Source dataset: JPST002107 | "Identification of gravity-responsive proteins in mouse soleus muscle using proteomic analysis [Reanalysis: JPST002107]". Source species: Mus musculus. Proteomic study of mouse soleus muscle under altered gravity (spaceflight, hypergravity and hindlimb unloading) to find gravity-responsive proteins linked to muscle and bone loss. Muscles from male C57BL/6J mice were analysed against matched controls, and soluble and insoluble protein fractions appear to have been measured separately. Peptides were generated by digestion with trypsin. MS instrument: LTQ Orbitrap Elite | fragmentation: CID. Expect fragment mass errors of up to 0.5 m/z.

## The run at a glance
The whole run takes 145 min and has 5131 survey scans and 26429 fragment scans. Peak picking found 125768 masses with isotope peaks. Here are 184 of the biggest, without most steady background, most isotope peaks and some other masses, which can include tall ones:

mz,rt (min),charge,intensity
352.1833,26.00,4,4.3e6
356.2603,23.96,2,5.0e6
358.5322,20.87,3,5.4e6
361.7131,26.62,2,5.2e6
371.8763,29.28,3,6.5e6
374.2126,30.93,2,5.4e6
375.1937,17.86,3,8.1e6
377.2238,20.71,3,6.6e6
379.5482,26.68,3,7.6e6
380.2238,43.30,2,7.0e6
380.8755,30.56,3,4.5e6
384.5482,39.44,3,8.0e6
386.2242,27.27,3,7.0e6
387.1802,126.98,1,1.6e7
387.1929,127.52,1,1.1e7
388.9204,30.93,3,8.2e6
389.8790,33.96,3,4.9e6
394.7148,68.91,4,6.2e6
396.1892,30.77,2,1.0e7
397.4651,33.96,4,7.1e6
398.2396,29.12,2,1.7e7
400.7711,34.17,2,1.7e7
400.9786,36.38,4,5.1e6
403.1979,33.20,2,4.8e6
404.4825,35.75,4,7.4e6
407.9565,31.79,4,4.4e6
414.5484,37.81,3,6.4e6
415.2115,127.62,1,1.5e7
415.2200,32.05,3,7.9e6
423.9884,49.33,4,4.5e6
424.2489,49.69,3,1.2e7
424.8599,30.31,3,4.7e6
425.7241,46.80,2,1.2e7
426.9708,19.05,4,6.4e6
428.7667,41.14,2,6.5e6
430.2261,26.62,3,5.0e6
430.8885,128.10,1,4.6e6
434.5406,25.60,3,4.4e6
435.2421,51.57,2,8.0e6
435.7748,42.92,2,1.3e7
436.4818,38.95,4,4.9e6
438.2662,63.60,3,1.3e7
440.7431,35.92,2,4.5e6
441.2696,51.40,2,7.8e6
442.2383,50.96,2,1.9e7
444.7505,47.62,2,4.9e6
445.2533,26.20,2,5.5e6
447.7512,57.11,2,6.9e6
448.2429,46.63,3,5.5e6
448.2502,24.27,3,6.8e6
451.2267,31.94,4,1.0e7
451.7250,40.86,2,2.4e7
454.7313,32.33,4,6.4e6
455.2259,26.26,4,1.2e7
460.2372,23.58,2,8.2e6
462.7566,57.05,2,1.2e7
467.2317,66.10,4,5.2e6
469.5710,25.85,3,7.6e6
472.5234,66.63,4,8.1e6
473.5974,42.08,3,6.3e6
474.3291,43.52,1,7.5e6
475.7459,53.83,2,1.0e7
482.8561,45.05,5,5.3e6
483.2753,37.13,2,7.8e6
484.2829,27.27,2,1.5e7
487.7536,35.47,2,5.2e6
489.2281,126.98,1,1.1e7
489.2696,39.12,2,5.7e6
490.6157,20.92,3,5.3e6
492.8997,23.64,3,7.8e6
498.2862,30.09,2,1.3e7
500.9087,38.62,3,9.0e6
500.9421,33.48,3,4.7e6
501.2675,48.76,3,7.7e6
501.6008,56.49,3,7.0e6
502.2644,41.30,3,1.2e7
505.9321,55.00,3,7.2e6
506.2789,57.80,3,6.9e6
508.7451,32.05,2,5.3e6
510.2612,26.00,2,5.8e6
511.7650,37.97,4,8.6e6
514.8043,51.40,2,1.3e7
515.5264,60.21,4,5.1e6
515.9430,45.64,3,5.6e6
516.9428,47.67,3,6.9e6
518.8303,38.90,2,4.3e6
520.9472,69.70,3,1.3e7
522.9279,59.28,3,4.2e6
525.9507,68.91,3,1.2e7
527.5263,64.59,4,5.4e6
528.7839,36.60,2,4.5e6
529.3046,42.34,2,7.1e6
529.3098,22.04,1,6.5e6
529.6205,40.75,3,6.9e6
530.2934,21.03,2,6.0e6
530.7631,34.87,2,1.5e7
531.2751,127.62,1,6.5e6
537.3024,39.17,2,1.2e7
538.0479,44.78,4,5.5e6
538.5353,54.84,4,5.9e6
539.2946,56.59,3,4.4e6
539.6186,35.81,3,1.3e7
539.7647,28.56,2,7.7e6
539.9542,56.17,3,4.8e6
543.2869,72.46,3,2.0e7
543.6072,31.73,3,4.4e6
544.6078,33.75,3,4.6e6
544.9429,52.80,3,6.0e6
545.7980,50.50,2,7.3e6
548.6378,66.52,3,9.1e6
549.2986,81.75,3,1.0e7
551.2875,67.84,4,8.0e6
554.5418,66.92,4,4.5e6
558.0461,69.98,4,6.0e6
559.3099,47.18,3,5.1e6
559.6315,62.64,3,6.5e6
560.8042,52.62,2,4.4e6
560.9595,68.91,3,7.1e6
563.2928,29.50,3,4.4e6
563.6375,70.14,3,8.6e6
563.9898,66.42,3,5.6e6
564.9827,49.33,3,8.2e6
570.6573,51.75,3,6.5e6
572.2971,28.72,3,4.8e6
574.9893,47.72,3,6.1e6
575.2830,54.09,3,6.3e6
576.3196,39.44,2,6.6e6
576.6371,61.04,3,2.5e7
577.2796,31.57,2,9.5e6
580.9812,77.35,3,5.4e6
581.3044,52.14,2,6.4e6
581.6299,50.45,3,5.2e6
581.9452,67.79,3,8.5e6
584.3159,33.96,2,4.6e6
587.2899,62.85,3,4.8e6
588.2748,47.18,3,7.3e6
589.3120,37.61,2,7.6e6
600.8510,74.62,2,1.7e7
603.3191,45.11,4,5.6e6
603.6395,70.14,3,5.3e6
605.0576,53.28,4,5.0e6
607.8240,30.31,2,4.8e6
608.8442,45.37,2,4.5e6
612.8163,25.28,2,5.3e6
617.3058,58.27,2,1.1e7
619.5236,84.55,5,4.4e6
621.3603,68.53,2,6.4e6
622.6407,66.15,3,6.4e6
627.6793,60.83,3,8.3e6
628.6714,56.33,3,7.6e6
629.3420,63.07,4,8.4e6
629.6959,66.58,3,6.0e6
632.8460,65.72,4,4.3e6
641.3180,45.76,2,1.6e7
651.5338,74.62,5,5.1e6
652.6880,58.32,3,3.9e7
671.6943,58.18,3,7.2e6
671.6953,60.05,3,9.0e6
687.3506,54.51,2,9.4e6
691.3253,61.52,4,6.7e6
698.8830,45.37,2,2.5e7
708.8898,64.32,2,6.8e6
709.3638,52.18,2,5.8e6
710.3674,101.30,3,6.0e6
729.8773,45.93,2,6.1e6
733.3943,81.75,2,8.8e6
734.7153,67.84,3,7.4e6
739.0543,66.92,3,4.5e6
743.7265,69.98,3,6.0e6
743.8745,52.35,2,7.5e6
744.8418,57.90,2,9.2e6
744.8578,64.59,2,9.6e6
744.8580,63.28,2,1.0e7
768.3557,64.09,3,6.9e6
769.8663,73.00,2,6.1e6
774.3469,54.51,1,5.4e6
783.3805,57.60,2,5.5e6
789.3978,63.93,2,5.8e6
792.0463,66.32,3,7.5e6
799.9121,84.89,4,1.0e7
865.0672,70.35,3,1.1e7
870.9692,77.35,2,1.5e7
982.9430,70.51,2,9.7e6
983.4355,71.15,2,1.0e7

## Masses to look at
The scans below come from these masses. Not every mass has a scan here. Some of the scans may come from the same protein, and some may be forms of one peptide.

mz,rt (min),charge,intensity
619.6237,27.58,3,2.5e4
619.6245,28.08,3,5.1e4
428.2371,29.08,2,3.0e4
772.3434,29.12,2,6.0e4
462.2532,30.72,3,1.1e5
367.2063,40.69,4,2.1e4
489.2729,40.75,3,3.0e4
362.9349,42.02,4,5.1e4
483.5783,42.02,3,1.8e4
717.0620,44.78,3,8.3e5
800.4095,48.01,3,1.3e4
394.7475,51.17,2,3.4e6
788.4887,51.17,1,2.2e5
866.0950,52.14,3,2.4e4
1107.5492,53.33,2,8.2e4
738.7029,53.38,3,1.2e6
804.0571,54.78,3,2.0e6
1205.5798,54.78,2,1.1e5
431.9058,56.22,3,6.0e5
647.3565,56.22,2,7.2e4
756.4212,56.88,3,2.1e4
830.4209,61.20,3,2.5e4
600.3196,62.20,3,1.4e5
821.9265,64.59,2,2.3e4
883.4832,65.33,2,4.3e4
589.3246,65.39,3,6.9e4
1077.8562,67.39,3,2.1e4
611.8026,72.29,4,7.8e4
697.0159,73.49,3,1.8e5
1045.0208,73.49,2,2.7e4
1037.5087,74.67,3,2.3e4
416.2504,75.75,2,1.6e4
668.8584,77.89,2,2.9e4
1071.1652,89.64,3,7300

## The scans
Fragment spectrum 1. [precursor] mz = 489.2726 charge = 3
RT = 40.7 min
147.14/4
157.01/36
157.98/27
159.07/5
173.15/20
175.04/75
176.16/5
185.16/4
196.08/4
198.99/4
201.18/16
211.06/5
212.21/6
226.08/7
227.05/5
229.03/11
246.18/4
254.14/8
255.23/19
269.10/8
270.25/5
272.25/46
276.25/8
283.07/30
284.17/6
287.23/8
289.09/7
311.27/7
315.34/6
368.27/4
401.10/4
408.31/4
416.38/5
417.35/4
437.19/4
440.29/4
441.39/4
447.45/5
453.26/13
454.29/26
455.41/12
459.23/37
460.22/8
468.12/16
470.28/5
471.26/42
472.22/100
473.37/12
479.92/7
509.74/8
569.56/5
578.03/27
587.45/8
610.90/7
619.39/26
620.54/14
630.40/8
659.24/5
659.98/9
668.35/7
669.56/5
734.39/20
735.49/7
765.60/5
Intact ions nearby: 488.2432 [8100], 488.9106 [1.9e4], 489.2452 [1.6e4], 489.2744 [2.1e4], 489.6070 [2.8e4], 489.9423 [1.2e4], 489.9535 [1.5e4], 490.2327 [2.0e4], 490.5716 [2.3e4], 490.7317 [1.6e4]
Fragment matches:
147.14,y1
440.29,b7²⁺
454.29,b4-H2O
459.23,y4
460.22,y4 13C
472.22,b4
473.37,b4 13C
587.45,y5
619.39,b5
734.39,y6
735.49,y6 13C
Ranked matches: {"RAPM(ox)FIFKPQSK": "85%", "something unlisted": "15%"}
From: Myotilin (Myot, Q9JIF9)

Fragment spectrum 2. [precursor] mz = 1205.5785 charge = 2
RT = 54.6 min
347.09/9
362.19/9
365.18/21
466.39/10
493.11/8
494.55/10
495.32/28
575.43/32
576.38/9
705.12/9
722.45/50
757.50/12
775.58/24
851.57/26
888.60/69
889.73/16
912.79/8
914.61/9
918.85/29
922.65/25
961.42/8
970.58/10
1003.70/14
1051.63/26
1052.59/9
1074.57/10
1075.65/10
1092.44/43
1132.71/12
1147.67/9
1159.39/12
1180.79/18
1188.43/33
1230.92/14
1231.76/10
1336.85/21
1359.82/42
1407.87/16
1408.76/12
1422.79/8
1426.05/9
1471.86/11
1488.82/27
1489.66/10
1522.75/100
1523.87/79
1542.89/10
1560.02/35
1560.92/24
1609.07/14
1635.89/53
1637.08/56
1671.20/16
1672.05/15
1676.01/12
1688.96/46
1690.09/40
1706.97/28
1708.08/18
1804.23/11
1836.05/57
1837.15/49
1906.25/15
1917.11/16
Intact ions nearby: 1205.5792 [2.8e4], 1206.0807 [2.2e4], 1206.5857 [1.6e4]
Fragment matches:
466.39,a4
575.43,y5
576.38,y5 13C
722.45,b6
757.50,y7-H2O
775.58,y7
851.57,b7
888.60,y8
889.73,y8 13C
922.65,b8
1003.70,y9
1051.63,b9
1052.59,b9 13C
1074.57,y10
1075.65,b19²⁺
1092.44,y19²⁺
1132.71,b20²⁺
1180.79,b10
1230.92,y11
1231.76,y11 13C
1336.85,b11
1359.82,y12
1407.87,b12
1408.76,b12 13C
1471.86,y13-NH3
1488.82,y13
1489.66,y13 13C
1522.75,b13
1523.87,b13 13C
1542.89,y14-NH3
1560.02,y14
1560.92,y14 13C
1635.89,b14
1637.08,b14 13C
1688.96,y15
1690.09,y15 13C
1706.97,b15
1708.08,b15 13C
1836.05,b16
1837.15,b16 13C
1917.11,y17
Ranked matches: {"VQHELDEAEERADIAESQVNK": "99%"}
From: Myosin-7 (Myh7, Q91Z83) (or a close relative)

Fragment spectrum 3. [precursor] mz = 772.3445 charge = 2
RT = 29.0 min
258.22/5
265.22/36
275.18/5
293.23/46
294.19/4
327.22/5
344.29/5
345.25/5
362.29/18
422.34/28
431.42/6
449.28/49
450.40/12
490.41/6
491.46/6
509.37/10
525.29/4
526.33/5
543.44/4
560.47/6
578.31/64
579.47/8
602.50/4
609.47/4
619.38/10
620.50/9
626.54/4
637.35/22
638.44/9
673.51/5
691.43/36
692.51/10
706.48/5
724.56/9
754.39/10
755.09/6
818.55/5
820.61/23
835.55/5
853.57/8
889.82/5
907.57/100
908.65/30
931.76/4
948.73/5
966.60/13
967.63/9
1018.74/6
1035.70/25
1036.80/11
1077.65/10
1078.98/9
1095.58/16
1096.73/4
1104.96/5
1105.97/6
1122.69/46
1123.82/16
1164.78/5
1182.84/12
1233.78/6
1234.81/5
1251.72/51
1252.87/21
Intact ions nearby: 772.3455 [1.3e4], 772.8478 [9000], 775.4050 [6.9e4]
Fragment matches:
258.22,y2-NH3
265.22,a2
293.23,b2
344.29,y3-H2O
362.29,y3
422.34,b3
431.42,y4-H2O
449.28,y4
450.40,y4 13C
491.46,b4-H2O
509.37,b4
560.47,y5-H2O
578.31,y5
579.47,y5 13C
609.47,a5
619.38,b5-H2O
626.54,y11²⁺
637.35,b5
638.44,b5 13C
673.51,y6-H2O
691.43,y6
692.51,y6 13C
706.48,b6-H2O
724.56,b6
820.61,y7
835.55,b7-H2O
853.57,b7
907.57,y8
908.65,y8 13C
966.60,b8
967.63,b8 13C
1035.70,y9
1036.80,y9 13C
1077.65,b9-H2O
1095.58,b9
1096.73,b9 13C
1122.69,y10
1123.82,y10 13C
1233.78,y11-H2O
1234.81,y11-H2O 13C
1251.72,y11
1252.87,y11 13C
Ranked matches: {"YEESQSELESSQK": "99%"}
From: Myosin-7 (Myh7, Q91Z83) (or a close relative)

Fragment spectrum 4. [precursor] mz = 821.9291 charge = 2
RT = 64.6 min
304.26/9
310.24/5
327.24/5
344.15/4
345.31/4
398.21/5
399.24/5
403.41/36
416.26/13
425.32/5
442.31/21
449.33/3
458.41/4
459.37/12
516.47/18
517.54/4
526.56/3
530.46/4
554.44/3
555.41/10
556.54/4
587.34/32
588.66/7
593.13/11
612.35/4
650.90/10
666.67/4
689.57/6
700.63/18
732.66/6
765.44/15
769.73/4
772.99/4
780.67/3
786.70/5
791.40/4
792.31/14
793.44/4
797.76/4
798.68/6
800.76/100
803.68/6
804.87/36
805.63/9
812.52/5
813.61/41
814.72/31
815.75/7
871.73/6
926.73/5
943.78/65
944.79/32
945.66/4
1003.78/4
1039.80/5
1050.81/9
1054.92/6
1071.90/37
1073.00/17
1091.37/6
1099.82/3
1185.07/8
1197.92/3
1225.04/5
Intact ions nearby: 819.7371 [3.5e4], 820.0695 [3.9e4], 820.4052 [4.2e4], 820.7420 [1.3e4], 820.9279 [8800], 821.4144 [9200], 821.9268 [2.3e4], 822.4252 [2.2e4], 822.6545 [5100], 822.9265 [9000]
Fragment matches:
304.26,y2
327.24,b3-NH3
344.15,b3
403.41,y3
442.31,b4-NH3
459.37,b4
516.47,y4
517.54,y4 13C
554.44,b5-H2O
555.41,b5-NH3
556.54,b5-NH3 13C
587.34,y5
593.13,y10²⁺
700.63,y6 or b6
797.76,y7-NH3
812.52,b7-NH3
814.72,y7
815.75,y7 13C
943.78,y8
944.79,y8 13C
1039.80,b9-NH3
1071.90,y9
1073.00,y9 13C
1185.07,y10
Ranked matches: {"(carb)-ANDDLKENIAIVER": "70%", "something unlisted": "30%"}
From: Myosin-7 (Myh7, Q91Z83) (or a close relative), if the peptide is right

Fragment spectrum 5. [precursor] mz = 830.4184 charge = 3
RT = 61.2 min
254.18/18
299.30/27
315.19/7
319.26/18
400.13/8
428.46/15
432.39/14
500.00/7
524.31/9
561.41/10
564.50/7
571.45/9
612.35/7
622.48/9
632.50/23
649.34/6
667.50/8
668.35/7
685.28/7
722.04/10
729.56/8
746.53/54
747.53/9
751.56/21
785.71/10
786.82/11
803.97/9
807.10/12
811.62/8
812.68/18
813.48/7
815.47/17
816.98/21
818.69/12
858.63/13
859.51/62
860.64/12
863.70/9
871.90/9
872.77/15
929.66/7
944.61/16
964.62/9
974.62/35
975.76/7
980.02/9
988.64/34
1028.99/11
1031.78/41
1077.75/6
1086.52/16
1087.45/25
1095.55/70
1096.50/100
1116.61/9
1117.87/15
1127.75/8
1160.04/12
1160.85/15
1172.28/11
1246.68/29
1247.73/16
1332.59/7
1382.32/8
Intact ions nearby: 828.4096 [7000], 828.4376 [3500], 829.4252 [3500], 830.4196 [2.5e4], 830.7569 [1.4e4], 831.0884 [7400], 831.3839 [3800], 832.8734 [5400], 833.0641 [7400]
Fragment matches:
319.26,y3
432.39,y4
524.31,b4-H2O
561.41,y5
622.48,b10²⁺
632.50,y6
729.56,y7-NH3
746.53,y7
747.53,y7 13C
751.56,b12²⁺
807.10,b13-H2O²⁺
859.51,y8 or y15²⁺
863.70,b14-H2O²⁺
872.77,b14²⁺
929.66,b15²⁺
974.62,y17²⁺
988.64,y9
1086.52,b18²⁺ or y19-H2O²⁺
1095.55,y19²⁺
1127.75,b19-H2O²⁺
1172.28,b20²⁺
1246.68,y11
1247.73,y11 13C
Ranked matches: {"IK(cm)ELTERAEDEEEINAELTAK": "70%", "something unlisted": "30%"}
From: Myosin-4 (Myh4, Q5SX39), if the peptide is right

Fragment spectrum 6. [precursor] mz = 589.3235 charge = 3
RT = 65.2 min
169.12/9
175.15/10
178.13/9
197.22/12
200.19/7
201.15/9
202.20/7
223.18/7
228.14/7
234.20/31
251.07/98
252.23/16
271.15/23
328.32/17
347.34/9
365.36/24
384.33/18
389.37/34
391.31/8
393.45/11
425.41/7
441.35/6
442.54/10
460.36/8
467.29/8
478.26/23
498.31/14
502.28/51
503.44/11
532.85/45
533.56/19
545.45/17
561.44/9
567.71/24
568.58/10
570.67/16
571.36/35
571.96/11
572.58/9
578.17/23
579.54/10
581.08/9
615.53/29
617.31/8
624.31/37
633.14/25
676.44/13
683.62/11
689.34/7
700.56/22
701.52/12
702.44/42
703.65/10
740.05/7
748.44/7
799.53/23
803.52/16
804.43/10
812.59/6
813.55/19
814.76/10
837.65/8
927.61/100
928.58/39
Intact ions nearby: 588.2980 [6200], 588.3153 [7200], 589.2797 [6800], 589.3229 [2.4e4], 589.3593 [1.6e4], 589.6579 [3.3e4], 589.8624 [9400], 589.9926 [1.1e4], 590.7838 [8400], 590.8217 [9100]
Fragment matches:
271.15,b2
384.33,b3
389.37,y3
425.41,b7²⁺
502.28,y4
503.44,y4 13C
532.85,b9²⁺
615.53,y5
617.31,b5-NH3
633.14,b11²⁺
689.34,b12²⁺
702.44,y6
748.44,y13²⁺
803.52,y7
804.43,y7 13C
812.59,y14²⁺
Ranked matches: {"(carb)-VQLLHSQNTSLINQK": "85%", "something unlisted": "15%"}
From: Myosin-7 (Myh7, Q91Z83) (or a close relative)

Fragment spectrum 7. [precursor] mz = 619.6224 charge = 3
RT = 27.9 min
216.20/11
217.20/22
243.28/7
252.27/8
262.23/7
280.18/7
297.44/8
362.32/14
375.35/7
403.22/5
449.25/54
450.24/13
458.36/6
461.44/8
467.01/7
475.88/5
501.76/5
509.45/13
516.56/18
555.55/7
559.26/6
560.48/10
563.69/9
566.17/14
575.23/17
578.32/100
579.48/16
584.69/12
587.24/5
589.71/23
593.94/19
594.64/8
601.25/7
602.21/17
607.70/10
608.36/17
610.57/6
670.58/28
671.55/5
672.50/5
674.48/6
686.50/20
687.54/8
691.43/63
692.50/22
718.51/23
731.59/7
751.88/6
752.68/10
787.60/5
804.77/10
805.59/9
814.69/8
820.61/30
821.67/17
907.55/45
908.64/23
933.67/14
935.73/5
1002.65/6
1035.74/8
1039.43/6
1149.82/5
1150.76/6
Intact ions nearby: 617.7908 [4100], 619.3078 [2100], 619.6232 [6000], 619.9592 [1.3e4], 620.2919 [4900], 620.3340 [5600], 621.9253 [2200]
Fragment matches:
362.32,y3
449.25,y4
450.24,y4 13C
475.88,b7²⁺
509.45,y9-H2O²⁺
578.32,y5
579.48,y5 13C
674.48,y6-NH3
691.43,y6
692.50,y6 13C
820.61,y7
821.67,y7 13C
907.55,y8
908.64,y8 13C
Ranked matches: {"QK(cam)YEESQSELESSQK": "30%", "QKYE(cam)ESQSELESSQK": "20%", "QKYEE(cam)SQSELESSQK": "15%", "(cam)-QKYEESQSELESSQK": "10%", "something unlisted": "25%"}
Too few site-determining ions to place the modification firmly.
From: Myosin-7 (Myh7, Q91Z83) (or a close relative), if the peptide is right

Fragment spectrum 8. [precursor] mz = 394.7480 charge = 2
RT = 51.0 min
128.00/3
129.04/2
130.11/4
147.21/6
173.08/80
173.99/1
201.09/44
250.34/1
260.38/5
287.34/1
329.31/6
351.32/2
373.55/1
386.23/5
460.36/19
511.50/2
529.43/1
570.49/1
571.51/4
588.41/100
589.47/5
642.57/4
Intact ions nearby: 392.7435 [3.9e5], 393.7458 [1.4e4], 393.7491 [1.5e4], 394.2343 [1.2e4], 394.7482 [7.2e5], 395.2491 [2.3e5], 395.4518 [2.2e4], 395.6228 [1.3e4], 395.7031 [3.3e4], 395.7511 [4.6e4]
Fragment matches:
130.11,y1-NH3
147.21,y1
173.08,a2
201.09,b2
260.38,y2
329.31,b3
351.32,y6²⁺
460.36,y4
529.43,b5
571.51,y5-NH3
588.41,y5
589.47,y5 13C
642.57,b6
Ranked matches: {"SLQSLLK": "99%"}
From: Myosin-7 (Myh7, Q91Z83)

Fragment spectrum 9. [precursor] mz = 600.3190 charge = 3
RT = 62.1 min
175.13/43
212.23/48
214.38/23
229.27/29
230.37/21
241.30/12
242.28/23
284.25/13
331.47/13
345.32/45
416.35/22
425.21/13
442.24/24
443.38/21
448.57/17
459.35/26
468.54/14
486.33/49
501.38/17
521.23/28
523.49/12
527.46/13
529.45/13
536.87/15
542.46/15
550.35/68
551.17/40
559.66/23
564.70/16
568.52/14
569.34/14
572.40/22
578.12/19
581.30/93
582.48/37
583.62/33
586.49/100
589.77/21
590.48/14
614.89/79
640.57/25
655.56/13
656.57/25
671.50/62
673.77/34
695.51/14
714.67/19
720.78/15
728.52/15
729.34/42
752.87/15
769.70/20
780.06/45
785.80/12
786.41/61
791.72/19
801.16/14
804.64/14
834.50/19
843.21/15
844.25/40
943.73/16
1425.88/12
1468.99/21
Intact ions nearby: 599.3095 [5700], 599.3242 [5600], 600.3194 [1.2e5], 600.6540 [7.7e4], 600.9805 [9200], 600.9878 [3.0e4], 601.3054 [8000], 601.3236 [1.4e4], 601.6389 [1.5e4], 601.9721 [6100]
Fragment matches:
175.13,y1
212.23,b2-NH3
229.27,b2
331.47,y2
459.35,b4
542.46,y4-NH3 or b14³⁺
550.35,y9²⁺
559.66,y4
564.70,b10²⁺
572.40,b5
655.56,y5-NH3
728.52,y12²⁺
786.41,y13²⁺
843.21,y14²⁺
943.73,b8
1468.99,b13
Ranked matches: {"(carb)-ANDDLKENIAIVERR": "90%"}
From: Myosin-7 (Myh7, Q91Z83) (or a close relative)

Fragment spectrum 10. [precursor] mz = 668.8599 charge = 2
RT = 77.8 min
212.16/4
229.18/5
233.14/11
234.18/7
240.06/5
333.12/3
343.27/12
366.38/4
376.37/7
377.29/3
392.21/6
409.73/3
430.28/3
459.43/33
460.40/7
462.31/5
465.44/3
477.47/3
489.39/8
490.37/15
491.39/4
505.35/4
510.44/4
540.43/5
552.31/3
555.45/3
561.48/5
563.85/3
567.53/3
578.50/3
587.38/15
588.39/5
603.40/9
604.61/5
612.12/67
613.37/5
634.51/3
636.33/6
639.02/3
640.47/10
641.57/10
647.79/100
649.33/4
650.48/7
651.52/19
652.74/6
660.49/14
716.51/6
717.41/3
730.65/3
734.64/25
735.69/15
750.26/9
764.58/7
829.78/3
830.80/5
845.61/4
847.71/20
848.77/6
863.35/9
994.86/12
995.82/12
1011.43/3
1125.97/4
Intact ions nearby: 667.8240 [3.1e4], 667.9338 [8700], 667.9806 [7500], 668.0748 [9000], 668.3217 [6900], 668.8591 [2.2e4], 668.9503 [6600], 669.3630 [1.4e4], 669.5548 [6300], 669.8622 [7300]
Against scan 1, this peptide measures about 129.09 Da lighter. Recurring here: scan 1's y4, y5 and y6. Shifted by that mass: that scan's b4 to 343.27 (b3 here), b5 to 490.37 (b4 here).
Fragment matches:
212.16,b2
343.27,b3
459.43,y4
460.40,y4 13C
462.31,a4
490.37,b4
491.39,b4 13C
587.38,y5
588.39,y5 13C
603.40,b5
612.12,y10²⁺
716.51,y6-H2O
717.41,y6-H2O 13C
734.64,y6
735.69,y6 13C
750.26,b6
847.71,y7
848.77,y7 13C
994.86,y8
Ranked matches: {"(carb)-APMFIFKPQSK": "90%"}
From: Myotilin (Myot, Q9JIF9)

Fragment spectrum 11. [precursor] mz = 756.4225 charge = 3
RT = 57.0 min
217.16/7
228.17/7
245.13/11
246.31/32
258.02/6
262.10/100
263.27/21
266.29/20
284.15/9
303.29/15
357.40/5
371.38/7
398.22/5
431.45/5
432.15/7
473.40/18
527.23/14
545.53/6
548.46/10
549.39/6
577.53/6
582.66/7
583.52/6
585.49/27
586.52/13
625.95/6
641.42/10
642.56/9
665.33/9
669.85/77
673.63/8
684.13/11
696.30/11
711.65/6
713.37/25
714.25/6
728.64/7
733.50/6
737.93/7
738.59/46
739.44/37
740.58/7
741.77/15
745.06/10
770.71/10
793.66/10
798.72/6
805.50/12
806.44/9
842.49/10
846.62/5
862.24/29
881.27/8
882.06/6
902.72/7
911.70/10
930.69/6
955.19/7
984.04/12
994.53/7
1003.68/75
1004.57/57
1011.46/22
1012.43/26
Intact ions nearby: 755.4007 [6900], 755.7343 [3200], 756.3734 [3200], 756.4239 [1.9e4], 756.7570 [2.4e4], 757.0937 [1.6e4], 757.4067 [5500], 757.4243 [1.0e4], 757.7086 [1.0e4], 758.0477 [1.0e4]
Fragment matches:
228.17,y2-H2O
245.13,b2-NH3 or y4²⁺
246.31,y2
262.10,b2
527.23,b5-H2O
548.46,y9²⁺
585.49,y5
586.52,y5 13C
641.42,b6-NH3
669.85,y18³⁺
684.13,y12²⁺
713.37,y6
714.25,y6 13C
741.77,y13²⁺
805.50,y14²⁺
862.24,y15²⁺
911.70,y16²⁺
955.19,y17²⁺
1003.68,y18²⁺
1011.46,b18²⁺
Ranked matches: {"FNPSVLKDSALSTH(cam)KPIEVK": "55%", "FNPSVLKDSALSTHK(cam)PIEVK": "10%", "something unlisted": "35%"}
Too few site-determining ions to place the modification firmly.
From: Isoform 2 of LIM domain-binding protein 3 (Ldb3, Q9JKS4-2) (or a close relative), if the peptide is right

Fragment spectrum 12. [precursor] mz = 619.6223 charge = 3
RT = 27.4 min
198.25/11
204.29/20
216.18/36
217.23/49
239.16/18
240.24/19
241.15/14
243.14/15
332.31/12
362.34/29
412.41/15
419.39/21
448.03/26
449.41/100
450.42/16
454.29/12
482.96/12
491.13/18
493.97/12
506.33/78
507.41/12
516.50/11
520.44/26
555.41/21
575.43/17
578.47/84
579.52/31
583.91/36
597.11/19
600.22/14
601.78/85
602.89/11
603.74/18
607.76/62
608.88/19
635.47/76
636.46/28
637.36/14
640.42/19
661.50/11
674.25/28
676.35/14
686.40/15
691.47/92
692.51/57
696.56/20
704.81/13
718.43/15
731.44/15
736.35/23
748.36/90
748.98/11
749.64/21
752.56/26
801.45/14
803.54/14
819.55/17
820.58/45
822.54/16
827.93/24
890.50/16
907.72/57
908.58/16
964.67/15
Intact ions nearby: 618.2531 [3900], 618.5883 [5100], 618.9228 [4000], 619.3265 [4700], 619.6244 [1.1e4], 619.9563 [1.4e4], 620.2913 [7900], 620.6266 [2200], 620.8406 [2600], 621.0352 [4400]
Fragment matches:
240.24,b2-NH3
362.34,y3
449.41,y4
450.42,y4 13C
454.29,y8²⁺
578.47,y5
579.52,y5 13C
583.91,b9²⁺
640.42,b10²⁺
691.47,y6
718.43,b5-NH3
748.36,b12²⁺
803.54,y7-NH3
820.58,y7
822.54,b6
907.72,y8
908.58,y8 13C
Ranked matches: {"QKYE(cam)ESQSELESSQK": "30%", "QKYEE(cam)SQSELESSQK": "25%", "QK(cam)YEESQSELESSQK": "10%", "(cam)-QKYEESQSELESSQK": "5%", "something unlisted": "30%"}
Too few site-determining ions to place the modification firmly.
From: Myosin-7 (Myh7, Q91Z83) (or a close relative), if the peptide is right

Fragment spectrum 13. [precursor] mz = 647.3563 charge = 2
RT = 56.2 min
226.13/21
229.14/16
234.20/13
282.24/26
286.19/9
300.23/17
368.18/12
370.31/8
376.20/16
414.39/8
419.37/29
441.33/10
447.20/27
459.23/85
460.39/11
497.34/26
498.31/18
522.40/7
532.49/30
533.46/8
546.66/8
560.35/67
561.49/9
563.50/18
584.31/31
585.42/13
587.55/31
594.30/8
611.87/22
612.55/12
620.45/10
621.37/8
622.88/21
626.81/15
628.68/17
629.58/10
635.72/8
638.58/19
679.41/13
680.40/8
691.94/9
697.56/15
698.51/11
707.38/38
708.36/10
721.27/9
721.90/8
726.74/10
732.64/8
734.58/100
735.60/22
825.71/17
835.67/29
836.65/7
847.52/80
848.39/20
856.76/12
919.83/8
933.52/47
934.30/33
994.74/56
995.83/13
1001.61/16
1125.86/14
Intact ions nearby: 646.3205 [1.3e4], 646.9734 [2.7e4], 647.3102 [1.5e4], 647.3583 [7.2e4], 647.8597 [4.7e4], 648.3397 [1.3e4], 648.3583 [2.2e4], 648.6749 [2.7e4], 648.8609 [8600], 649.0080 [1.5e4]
Relative to scan 10, the neutral mass is about 43.01 Da lighter. Shared peaks include that scan's y4, y5, y6, y7, y8 and y10²⁺. Shifted by that mass: that scan's b3 to 300.23, b4 to 447.20, b5 to 560.35, b6 to 707.38.
Fragment matches:
234.20,y2
282.24,b3-H2O
300.23,b3
419.37,a4
441.33,y4-H2O
447.20,b4
459.23,y4
460.39,y4 13C
560.35,b5
561.49,b5 13C
563.50,y9²⁺
587.55,y5
611.87,y10²⁺
638.58,precursor-H2O²⁺
707.38,b6
708.36,b6 13C
734.58,y6
735.60,y6 13C
835.67,b7
836.65,b7 13C
847.52,y7
848.39,y7 13C
994.74,y8
995.83,y8 13C
1125.86,y9
Ranked matches: {"APMFIFKPQSK": "99%"}
From: Myotilin (Myot, Q9JIF9)

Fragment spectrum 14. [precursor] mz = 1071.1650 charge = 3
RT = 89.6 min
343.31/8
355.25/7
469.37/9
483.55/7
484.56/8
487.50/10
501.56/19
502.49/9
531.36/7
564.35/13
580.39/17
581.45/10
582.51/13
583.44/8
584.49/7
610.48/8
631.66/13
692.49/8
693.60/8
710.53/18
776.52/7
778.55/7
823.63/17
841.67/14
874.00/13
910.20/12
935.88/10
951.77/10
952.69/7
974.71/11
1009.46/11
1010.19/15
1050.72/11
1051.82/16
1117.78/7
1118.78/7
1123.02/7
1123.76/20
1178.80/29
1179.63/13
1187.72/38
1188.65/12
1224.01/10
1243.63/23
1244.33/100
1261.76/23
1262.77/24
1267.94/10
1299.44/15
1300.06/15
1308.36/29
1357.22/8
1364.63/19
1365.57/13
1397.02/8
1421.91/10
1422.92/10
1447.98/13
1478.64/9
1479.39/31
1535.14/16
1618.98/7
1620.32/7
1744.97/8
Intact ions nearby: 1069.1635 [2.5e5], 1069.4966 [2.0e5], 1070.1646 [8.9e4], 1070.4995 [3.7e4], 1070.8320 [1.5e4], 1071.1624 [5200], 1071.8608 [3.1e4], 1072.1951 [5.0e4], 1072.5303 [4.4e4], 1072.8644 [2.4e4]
Fragment matches:
1009.46,y8
1051.82,b17²⁺
Ranked matches: {"QTELQSQLDKC(cam)HEEMMITAEKYNQEK": "25%", "something unlisted": "75%"}

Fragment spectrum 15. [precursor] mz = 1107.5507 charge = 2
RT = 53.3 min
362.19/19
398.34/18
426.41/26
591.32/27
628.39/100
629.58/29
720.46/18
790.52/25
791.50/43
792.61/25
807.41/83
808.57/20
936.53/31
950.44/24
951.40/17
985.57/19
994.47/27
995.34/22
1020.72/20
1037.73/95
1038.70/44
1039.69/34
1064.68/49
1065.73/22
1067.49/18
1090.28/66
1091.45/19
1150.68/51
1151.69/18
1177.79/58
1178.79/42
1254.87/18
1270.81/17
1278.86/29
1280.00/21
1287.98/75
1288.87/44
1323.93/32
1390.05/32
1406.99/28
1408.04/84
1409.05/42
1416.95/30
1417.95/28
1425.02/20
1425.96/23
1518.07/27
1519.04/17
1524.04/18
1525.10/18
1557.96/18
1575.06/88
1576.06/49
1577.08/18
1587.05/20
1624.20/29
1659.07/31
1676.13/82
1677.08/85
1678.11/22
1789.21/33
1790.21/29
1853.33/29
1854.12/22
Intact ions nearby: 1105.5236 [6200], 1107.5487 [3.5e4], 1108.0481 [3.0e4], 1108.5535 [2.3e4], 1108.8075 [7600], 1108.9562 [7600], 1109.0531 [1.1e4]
Fragment matches:
426.41,b4
591.32,y5
720.46,y6
790.52,y7-NH3
807.41,y7
808.57,y7 13C
936.53,y8
1020.72,y9-NH3
1037.73,y9
1038.70,y9 13C
1064.68,b10
1065.73,b10 13C
1150.68,y10
1151.69,y10 13C
1177.79,b11
1178.79,b11 13C
1270.81,y11-NH3
1278.86,b12
1280.00,b12 13C
1287.98,y11
1288.87,y11 13C
1390.05,b13-H2O
1408.04,b13
1409.05,b13 13C
1416.95,y12
1417.95,y12 13C
1518.07,y13
1519.04,y13 13C
1557.96,y14-NH3
1575.06,y14
1576.06,y14 13C
1624.20,b15
1676.13,y15
1677.08,y15 13C
1789.21,y16
1790.21,y16 13C
1853.33,b17
Ranked matches: {"ILAQITGTEHLTESENDNTK": "99%"}
From: PDZ and LIM domain 5 (Pdlim5, Q9CRA2)

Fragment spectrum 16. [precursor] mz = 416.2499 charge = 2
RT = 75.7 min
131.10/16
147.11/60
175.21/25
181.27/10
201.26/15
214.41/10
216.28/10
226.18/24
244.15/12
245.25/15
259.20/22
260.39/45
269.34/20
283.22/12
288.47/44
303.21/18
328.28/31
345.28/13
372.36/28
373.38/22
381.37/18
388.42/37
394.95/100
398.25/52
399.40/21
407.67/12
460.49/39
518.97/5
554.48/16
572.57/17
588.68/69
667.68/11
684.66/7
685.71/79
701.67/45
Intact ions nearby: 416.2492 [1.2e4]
Compared with scan 8, this peptide measures about 43.00 Da heavier. Recurring here: scan 8's y1, y2, y4 and y5. Moved by the same mass: scan 8's b2 to 244.15, b3 to 372.36, b5 to 572.57, b6 to 685.71.
Fragment matches:
131.10,b1
147.11,y1
216.28,a2
226.18,b2-H2O
244.15,b2
260.39,y2
372.36,b3
407.67,precursor-H2O²⁺
460.49,y4
554.48,b5-H2O
572.57,b5
588.68,y5
667.68,b6-H2O
684.66,y6-NH3
685.71,b6
701.67,y6
Ranked matches: {"(carb)-SLQSLLK": "85%", "something unlisted": "15%"}
From: Myosin-7 (Myh7, Q91Z83)

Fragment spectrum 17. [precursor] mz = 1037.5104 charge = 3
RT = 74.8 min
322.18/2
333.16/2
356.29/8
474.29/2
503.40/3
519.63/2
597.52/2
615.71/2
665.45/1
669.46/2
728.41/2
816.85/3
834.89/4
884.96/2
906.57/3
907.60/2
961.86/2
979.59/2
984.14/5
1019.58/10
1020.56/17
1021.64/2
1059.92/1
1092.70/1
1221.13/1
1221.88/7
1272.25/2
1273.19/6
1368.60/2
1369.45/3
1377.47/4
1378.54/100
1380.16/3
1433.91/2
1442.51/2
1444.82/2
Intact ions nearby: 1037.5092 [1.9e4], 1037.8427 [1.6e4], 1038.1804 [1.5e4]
Fragment matches:
333.16,y3
356.29,b3
669.46,b6
906.57,y9
907.60,y9 13C
961.86,y27³⁺
984.14,y19²⁺
1380.16,b26-H2O²⁺
Ranked matches: {"NLQPDTPYTITVVPVYTEGDGGRTSDTGR via the M+1 peak": "35%", "something unlisted": "65%"}
From: Collagen alpha-1(XII) chain (Col12a1, Q60847), if the peptide is right

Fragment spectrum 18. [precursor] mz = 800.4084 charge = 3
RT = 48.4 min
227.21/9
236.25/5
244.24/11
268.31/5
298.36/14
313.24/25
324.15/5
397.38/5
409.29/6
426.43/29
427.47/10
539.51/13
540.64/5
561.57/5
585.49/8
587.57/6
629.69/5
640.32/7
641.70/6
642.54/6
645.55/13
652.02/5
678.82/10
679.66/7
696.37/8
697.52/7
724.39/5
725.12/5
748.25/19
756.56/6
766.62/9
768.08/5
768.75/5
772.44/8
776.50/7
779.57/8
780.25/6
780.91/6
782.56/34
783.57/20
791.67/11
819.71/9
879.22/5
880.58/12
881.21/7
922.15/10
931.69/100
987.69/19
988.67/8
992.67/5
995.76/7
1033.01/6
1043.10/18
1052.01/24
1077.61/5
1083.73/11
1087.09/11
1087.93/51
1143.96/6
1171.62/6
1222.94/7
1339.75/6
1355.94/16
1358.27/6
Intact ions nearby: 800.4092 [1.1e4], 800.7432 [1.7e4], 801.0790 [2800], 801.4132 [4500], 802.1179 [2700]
Fragment matches:
227.21,b2
298.36,b3
409.29,b4-NH3
426.43,b4
427.47,b4 13C
539.51,b5
540.64,b5 13C
561.57,y9²⁺
587.57,y15³⁺
645.55,y5-NH3
748.25,b14²⁺
776.50,y6
880.58,y15²⁺
922.15,y16-H2O²⁺
987.69,y17²⁺
992.67,y8
1087.09,y19²⁺
1143.96,y20²⁺
Ranked matches: {"ILAQITGTEHLTESENDNTK(cam)K": "45%", "ILAQITGTEHLTESEND(cam)NTKK": "15%", "something unlisted": "40%"}
Too few site-determining ions to place the modification firmly.
From: PDZ and LIM domain 5 (Pdlim5, Q9CRA2), if the peptide is right

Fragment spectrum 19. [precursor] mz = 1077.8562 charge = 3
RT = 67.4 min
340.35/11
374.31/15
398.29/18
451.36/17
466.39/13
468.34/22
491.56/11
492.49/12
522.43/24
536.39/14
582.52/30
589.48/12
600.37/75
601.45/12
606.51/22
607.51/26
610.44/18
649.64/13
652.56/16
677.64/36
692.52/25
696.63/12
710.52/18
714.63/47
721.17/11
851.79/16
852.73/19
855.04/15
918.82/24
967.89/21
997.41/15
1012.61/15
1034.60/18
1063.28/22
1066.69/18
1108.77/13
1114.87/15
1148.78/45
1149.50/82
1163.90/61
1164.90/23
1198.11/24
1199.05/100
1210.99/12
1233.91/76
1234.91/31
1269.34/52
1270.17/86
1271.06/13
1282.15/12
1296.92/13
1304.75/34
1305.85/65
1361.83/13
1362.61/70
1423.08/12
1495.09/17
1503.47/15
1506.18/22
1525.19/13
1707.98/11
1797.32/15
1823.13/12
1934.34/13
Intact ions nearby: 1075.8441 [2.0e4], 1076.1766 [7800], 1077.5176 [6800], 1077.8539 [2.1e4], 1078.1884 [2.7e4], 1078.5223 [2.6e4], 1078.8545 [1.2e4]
Fragment matches:
374.31,y3
491.56,b5-H2O
492.49,b5-NH3
582.52,y10²⁺ or y5-H2O
600.37,y5
601.45,y5 13C
677.64,b7-NH3
696.63,y6-H2O
714.63,y6
851.79,y7
918.82,b10-NH3
1148.78,y20²⁺
1163.90,y10
1164.90,y10 13C
1198.11,y21²⁺
1210.99,b12
1233.91,y22²⁺
1269.34,y23²⁺
1282.15,b13
1304.75,y24²⁺
1361.83,y25²⁺
1506.18,y13 or b15-H2O
1707.98,y15
Ranked matches: {"LLGPQNAAAVFQAQNSDVQDSPQHNPEQAR via the M+1 peak": "20%", "LLGPQNAAAVFQAQNSDVQDSPQ(deam)HNPEQAR": "15%", "LLGPQNAAAVFQAQNSDVQDSPQHN(deam)PEQAR": "10%", "LLGPQNAAAVFQAQNSDVQ(deam)DSPQHNPEQAR": "10%", "something unlisted": "45%"}
From: Myotilin (Myot, Q9JIF9), if the peptide is right

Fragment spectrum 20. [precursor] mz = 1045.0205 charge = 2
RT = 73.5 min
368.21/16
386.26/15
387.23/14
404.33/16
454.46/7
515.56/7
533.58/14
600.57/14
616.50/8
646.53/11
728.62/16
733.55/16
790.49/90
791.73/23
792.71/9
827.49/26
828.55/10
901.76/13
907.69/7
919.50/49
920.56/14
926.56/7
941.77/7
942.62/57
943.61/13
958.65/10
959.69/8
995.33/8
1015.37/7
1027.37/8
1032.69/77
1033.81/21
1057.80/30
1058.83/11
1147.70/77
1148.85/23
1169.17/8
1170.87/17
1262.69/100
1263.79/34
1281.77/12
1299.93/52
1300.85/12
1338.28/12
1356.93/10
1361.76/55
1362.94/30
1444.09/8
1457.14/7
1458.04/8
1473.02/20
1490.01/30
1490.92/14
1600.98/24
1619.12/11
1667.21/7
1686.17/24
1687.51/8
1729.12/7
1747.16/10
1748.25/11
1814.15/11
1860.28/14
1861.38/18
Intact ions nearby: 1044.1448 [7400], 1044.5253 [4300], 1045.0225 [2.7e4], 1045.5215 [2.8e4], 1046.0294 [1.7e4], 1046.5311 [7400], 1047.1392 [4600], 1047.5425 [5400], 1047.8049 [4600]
Fragment matches:
386.26,y3-H2O
404.33,y3
454.46,b4-H2O
515.56,y4-H2O
533.58,y4
600.57,b5
646.53,y5
728.62,b6
733.55,y6
790.49,y7
827.49,b7
828.55,b7 13C
907.69,b16²⁺
919.50,y8
920.56,y8 13C
942.62,b8
943.61,b8 13C
1032.69,y9
1033.81,y9 13C
1057.80,b9
1058.83,b9 13C
1147.70,y10
1148.85,y10 13C
1170.87,b10
1262.69,y11
1263.79,y11 13C
1281.77,b11-H2O
1299.93,b11
1300.85,b11 13C
1356.93,b12
1361.76,y12
1362.94,y12 13C
1444.09,b13
1490.01,y13
1490.92,y13 13C
1600.98,y14-NH3
1686.17,b15
1729.12,y15-H2O
1747.16,y15
1748.25,y15 13C
1814.15,b16
1860.28,y16
1861.38,y16 13C
Ranked matches: {"TKLEQQVDDLEGSLEQEK": "99%"}
From: Myosin-4 (Myh4, Q5SX39) (or a close relative)

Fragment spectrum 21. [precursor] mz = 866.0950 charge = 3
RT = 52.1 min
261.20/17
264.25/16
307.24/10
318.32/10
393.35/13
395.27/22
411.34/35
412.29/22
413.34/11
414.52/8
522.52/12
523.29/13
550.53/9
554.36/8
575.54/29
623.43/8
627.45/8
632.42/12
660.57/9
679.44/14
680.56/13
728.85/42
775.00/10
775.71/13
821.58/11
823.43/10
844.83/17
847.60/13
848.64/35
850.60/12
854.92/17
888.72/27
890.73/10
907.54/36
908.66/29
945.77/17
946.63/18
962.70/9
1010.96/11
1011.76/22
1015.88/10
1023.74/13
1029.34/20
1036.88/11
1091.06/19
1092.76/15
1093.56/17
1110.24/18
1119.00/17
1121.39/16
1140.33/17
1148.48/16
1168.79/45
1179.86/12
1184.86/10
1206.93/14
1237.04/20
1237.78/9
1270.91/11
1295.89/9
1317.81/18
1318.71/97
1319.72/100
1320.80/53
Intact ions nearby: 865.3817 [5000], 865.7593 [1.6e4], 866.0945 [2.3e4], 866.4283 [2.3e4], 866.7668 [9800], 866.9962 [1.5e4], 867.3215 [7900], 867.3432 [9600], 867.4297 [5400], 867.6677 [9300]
Fragment matches:
261.20,y2
411.34,y11³⁺
575.54,y5
775.71,y7
888.72,y8
1011.76,b17²⁺
1023.74,y18²⁺
1110.24,b19-H2O²⁺
1168.79,b20²⁺
1237.78,b10
Ranked matches: {"K(cm)VQHELDEAEERADIAESQVNK": "35%", "something unlisted": "65%"}
From: Myosin-7 (Myh7, Q91Z83) (or a close relative), if the peptide is right

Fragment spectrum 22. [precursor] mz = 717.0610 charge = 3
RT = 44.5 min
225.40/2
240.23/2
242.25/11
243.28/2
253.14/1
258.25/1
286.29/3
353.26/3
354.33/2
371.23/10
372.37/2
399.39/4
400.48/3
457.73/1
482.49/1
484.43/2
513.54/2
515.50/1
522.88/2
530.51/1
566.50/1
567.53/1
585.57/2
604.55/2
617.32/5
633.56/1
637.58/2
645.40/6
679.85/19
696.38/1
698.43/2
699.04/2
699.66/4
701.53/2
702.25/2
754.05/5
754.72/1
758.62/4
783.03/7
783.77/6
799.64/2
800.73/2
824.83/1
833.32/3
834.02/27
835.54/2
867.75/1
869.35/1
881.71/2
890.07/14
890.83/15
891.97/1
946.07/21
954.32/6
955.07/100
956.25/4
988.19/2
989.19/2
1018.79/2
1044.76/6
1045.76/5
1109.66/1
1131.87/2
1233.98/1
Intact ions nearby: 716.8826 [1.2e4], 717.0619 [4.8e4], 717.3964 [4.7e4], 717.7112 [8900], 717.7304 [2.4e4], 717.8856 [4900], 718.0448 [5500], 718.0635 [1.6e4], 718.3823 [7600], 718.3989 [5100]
Fragment matches: none
Ranked matches: no reliable match

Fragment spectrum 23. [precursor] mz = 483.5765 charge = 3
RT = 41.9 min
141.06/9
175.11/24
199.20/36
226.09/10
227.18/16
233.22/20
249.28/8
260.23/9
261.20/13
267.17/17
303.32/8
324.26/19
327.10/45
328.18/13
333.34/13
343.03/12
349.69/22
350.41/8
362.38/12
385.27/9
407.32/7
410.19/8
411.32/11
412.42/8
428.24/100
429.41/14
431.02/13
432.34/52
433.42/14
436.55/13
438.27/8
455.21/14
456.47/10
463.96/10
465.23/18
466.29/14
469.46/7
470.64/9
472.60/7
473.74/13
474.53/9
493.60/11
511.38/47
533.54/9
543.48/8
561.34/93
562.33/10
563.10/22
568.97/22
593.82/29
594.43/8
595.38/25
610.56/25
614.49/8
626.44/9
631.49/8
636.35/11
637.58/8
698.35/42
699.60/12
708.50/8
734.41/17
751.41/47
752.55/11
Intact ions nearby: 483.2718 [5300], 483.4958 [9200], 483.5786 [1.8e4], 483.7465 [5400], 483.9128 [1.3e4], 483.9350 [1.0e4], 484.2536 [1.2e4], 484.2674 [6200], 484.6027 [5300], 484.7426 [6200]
Fragment matches:
175.11,y1
333.34,y3
349.69,y6²⁺
410.19,b3-H2O
428.24,b3
429.41,b3 13C
432.34,y4
433.42,y4 13C
511.38,y8²⁺
561.34,y5
562.33,y5 13C
568.97,y9²⁺
698.35,y6
751.41,b5
752.55,b5 13C
Ranked matches: {"(carb)-LRDWHHEVSAR": "85%", "something unlisted": "15%"}
From: PDZ and LIM domain 5 (Pdlim5, Q9CRA2)

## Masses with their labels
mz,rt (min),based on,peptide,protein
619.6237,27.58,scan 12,QKYE(cam)ESQSELESSQK (only a guess),"Myh7 (or a close relative), if the peptide is right"
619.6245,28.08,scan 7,QK(cam)YEESQSELESSQK (only a guess),"Myh7 (or a close relative), if the peptide is right"
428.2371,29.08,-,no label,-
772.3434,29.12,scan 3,YEESQSELESSQK,Myh7 (or a close relative)
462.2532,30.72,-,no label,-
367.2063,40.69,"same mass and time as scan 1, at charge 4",RAPM(ox)FIFKPQSK,Myot
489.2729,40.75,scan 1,RAPM(ox)FIFKPQSK,Myot
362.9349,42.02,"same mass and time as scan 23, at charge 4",(carb)-LRDWHHEVSAR,Pdlim5
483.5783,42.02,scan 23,(carb)-LRDWHHEVSAR,Pdlim5
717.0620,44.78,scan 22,no label,-
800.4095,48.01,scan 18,ILAQITGTEHLTESENDNTK(cam)K (only a guess),"Pdlim5, if the peptide is right"
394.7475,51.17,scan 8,SLQSLLK,Myh7
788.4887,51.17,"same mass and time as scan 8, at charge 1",SLQSLLK,Myh7
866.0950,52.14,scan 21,K(cm)VQHELDEAEERADIAESQVNK (only a guess),"Myh7 (or a close relative), if the peptide is right"
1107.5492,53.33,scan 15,ILAQITGTEHLTESENDNTK,Pdlim5
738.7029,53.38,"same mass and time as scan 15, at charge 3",ILAQITGTEHLTESENDNTK,Pdlim5
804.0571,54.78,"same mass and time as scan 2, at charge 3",VQHELDEAEERADIAESQVNK,Myh7 (or a close relative)
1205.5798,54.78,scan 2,VQHELDEAEERADIAESQVNK,Myh7 (or a close relative)
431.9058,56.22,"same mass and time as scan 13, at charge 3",APMFIFKPQSK,Myot
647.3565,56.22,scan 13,APMFIFKPQSK,Myot
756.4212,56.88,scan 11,FNPSVLKDSALSTH(cam)KPIEVK (uncertain),"Ldb3 (or a close relative), if the peptide is right"
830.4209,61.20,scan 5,IK(cm)ELTERAEDEEEINAELTAK (uncertain),"Myh4, if the peptide is right"
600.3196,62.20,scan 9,(carb)-ANDDLKENIAIVERR,Myh7 (or a close relative)
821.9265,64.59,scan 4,(carb)-ANDDLKENIAIVER (uncertain),"Myh7 (or a close relative), if the peptide is right"
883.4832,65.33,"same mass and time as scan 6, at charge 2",(carb)-VQLLHSQNTSLINQK,Myh7 (or a close relative)
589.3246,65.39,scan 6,(carb)-VQLLHSQNTSLINQK,Myh7 (or a close relative)
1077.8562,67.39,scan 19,LLGPQNAAAVFQAQNSDVQDSPQHNPEQAR via the M+1 peak (only a guess),"Myot, if the peptide is right"
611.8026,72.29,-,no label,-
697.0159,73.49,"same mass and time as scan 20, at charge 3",TKLEQQVDDLEGSLEQEK,Myh4 (or a close relative)
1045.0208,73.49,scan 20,TKLEQQVDDLEGSLEQEK,Myh4 (or a close relative)
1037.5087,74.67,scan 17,NLQPDTPYTITVVPVYTEGDGGRTSDTGR via the M+1 peak (only a guess),"Col12a1, if the peptide is right"
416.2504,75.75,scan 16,(carb)-SLQSLLK,Myh7
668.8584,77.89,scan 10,(carb)-APMFIFKPQSK,Myot
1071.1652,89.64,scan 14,QTELQSQLDKC(cam)HEEMMITAEKYNQEK (only a guess),-

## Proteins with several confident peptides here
- Scans 1, 10 and 13: 2 peptides of Myotilin (Myot, Q9JIF9). These scans cover residues 345-356 of its 496 residues. Scan 19 may belong here too.
- Scans 2, 3, 6, 8, 9 and 16: 5 peptides of Myosin-7 (Myh7, Q91Z83). These scans cover residues 1460-1472, 1645-1651, 1663-1677, 1713-1727 and 1899-1919 of its 1935 residues. 4 of the peptides could also come from a close relative. Scans 4, 7, 12 and 21 may belong here too.
- Scans 15 and 23: 2 peptides of PDZ and LIM domain 5 (Pdlim5, Q9CRA2). These scans cover residues 162-181 and 199-209 of its 214 residues. Scan 18 may belong here too.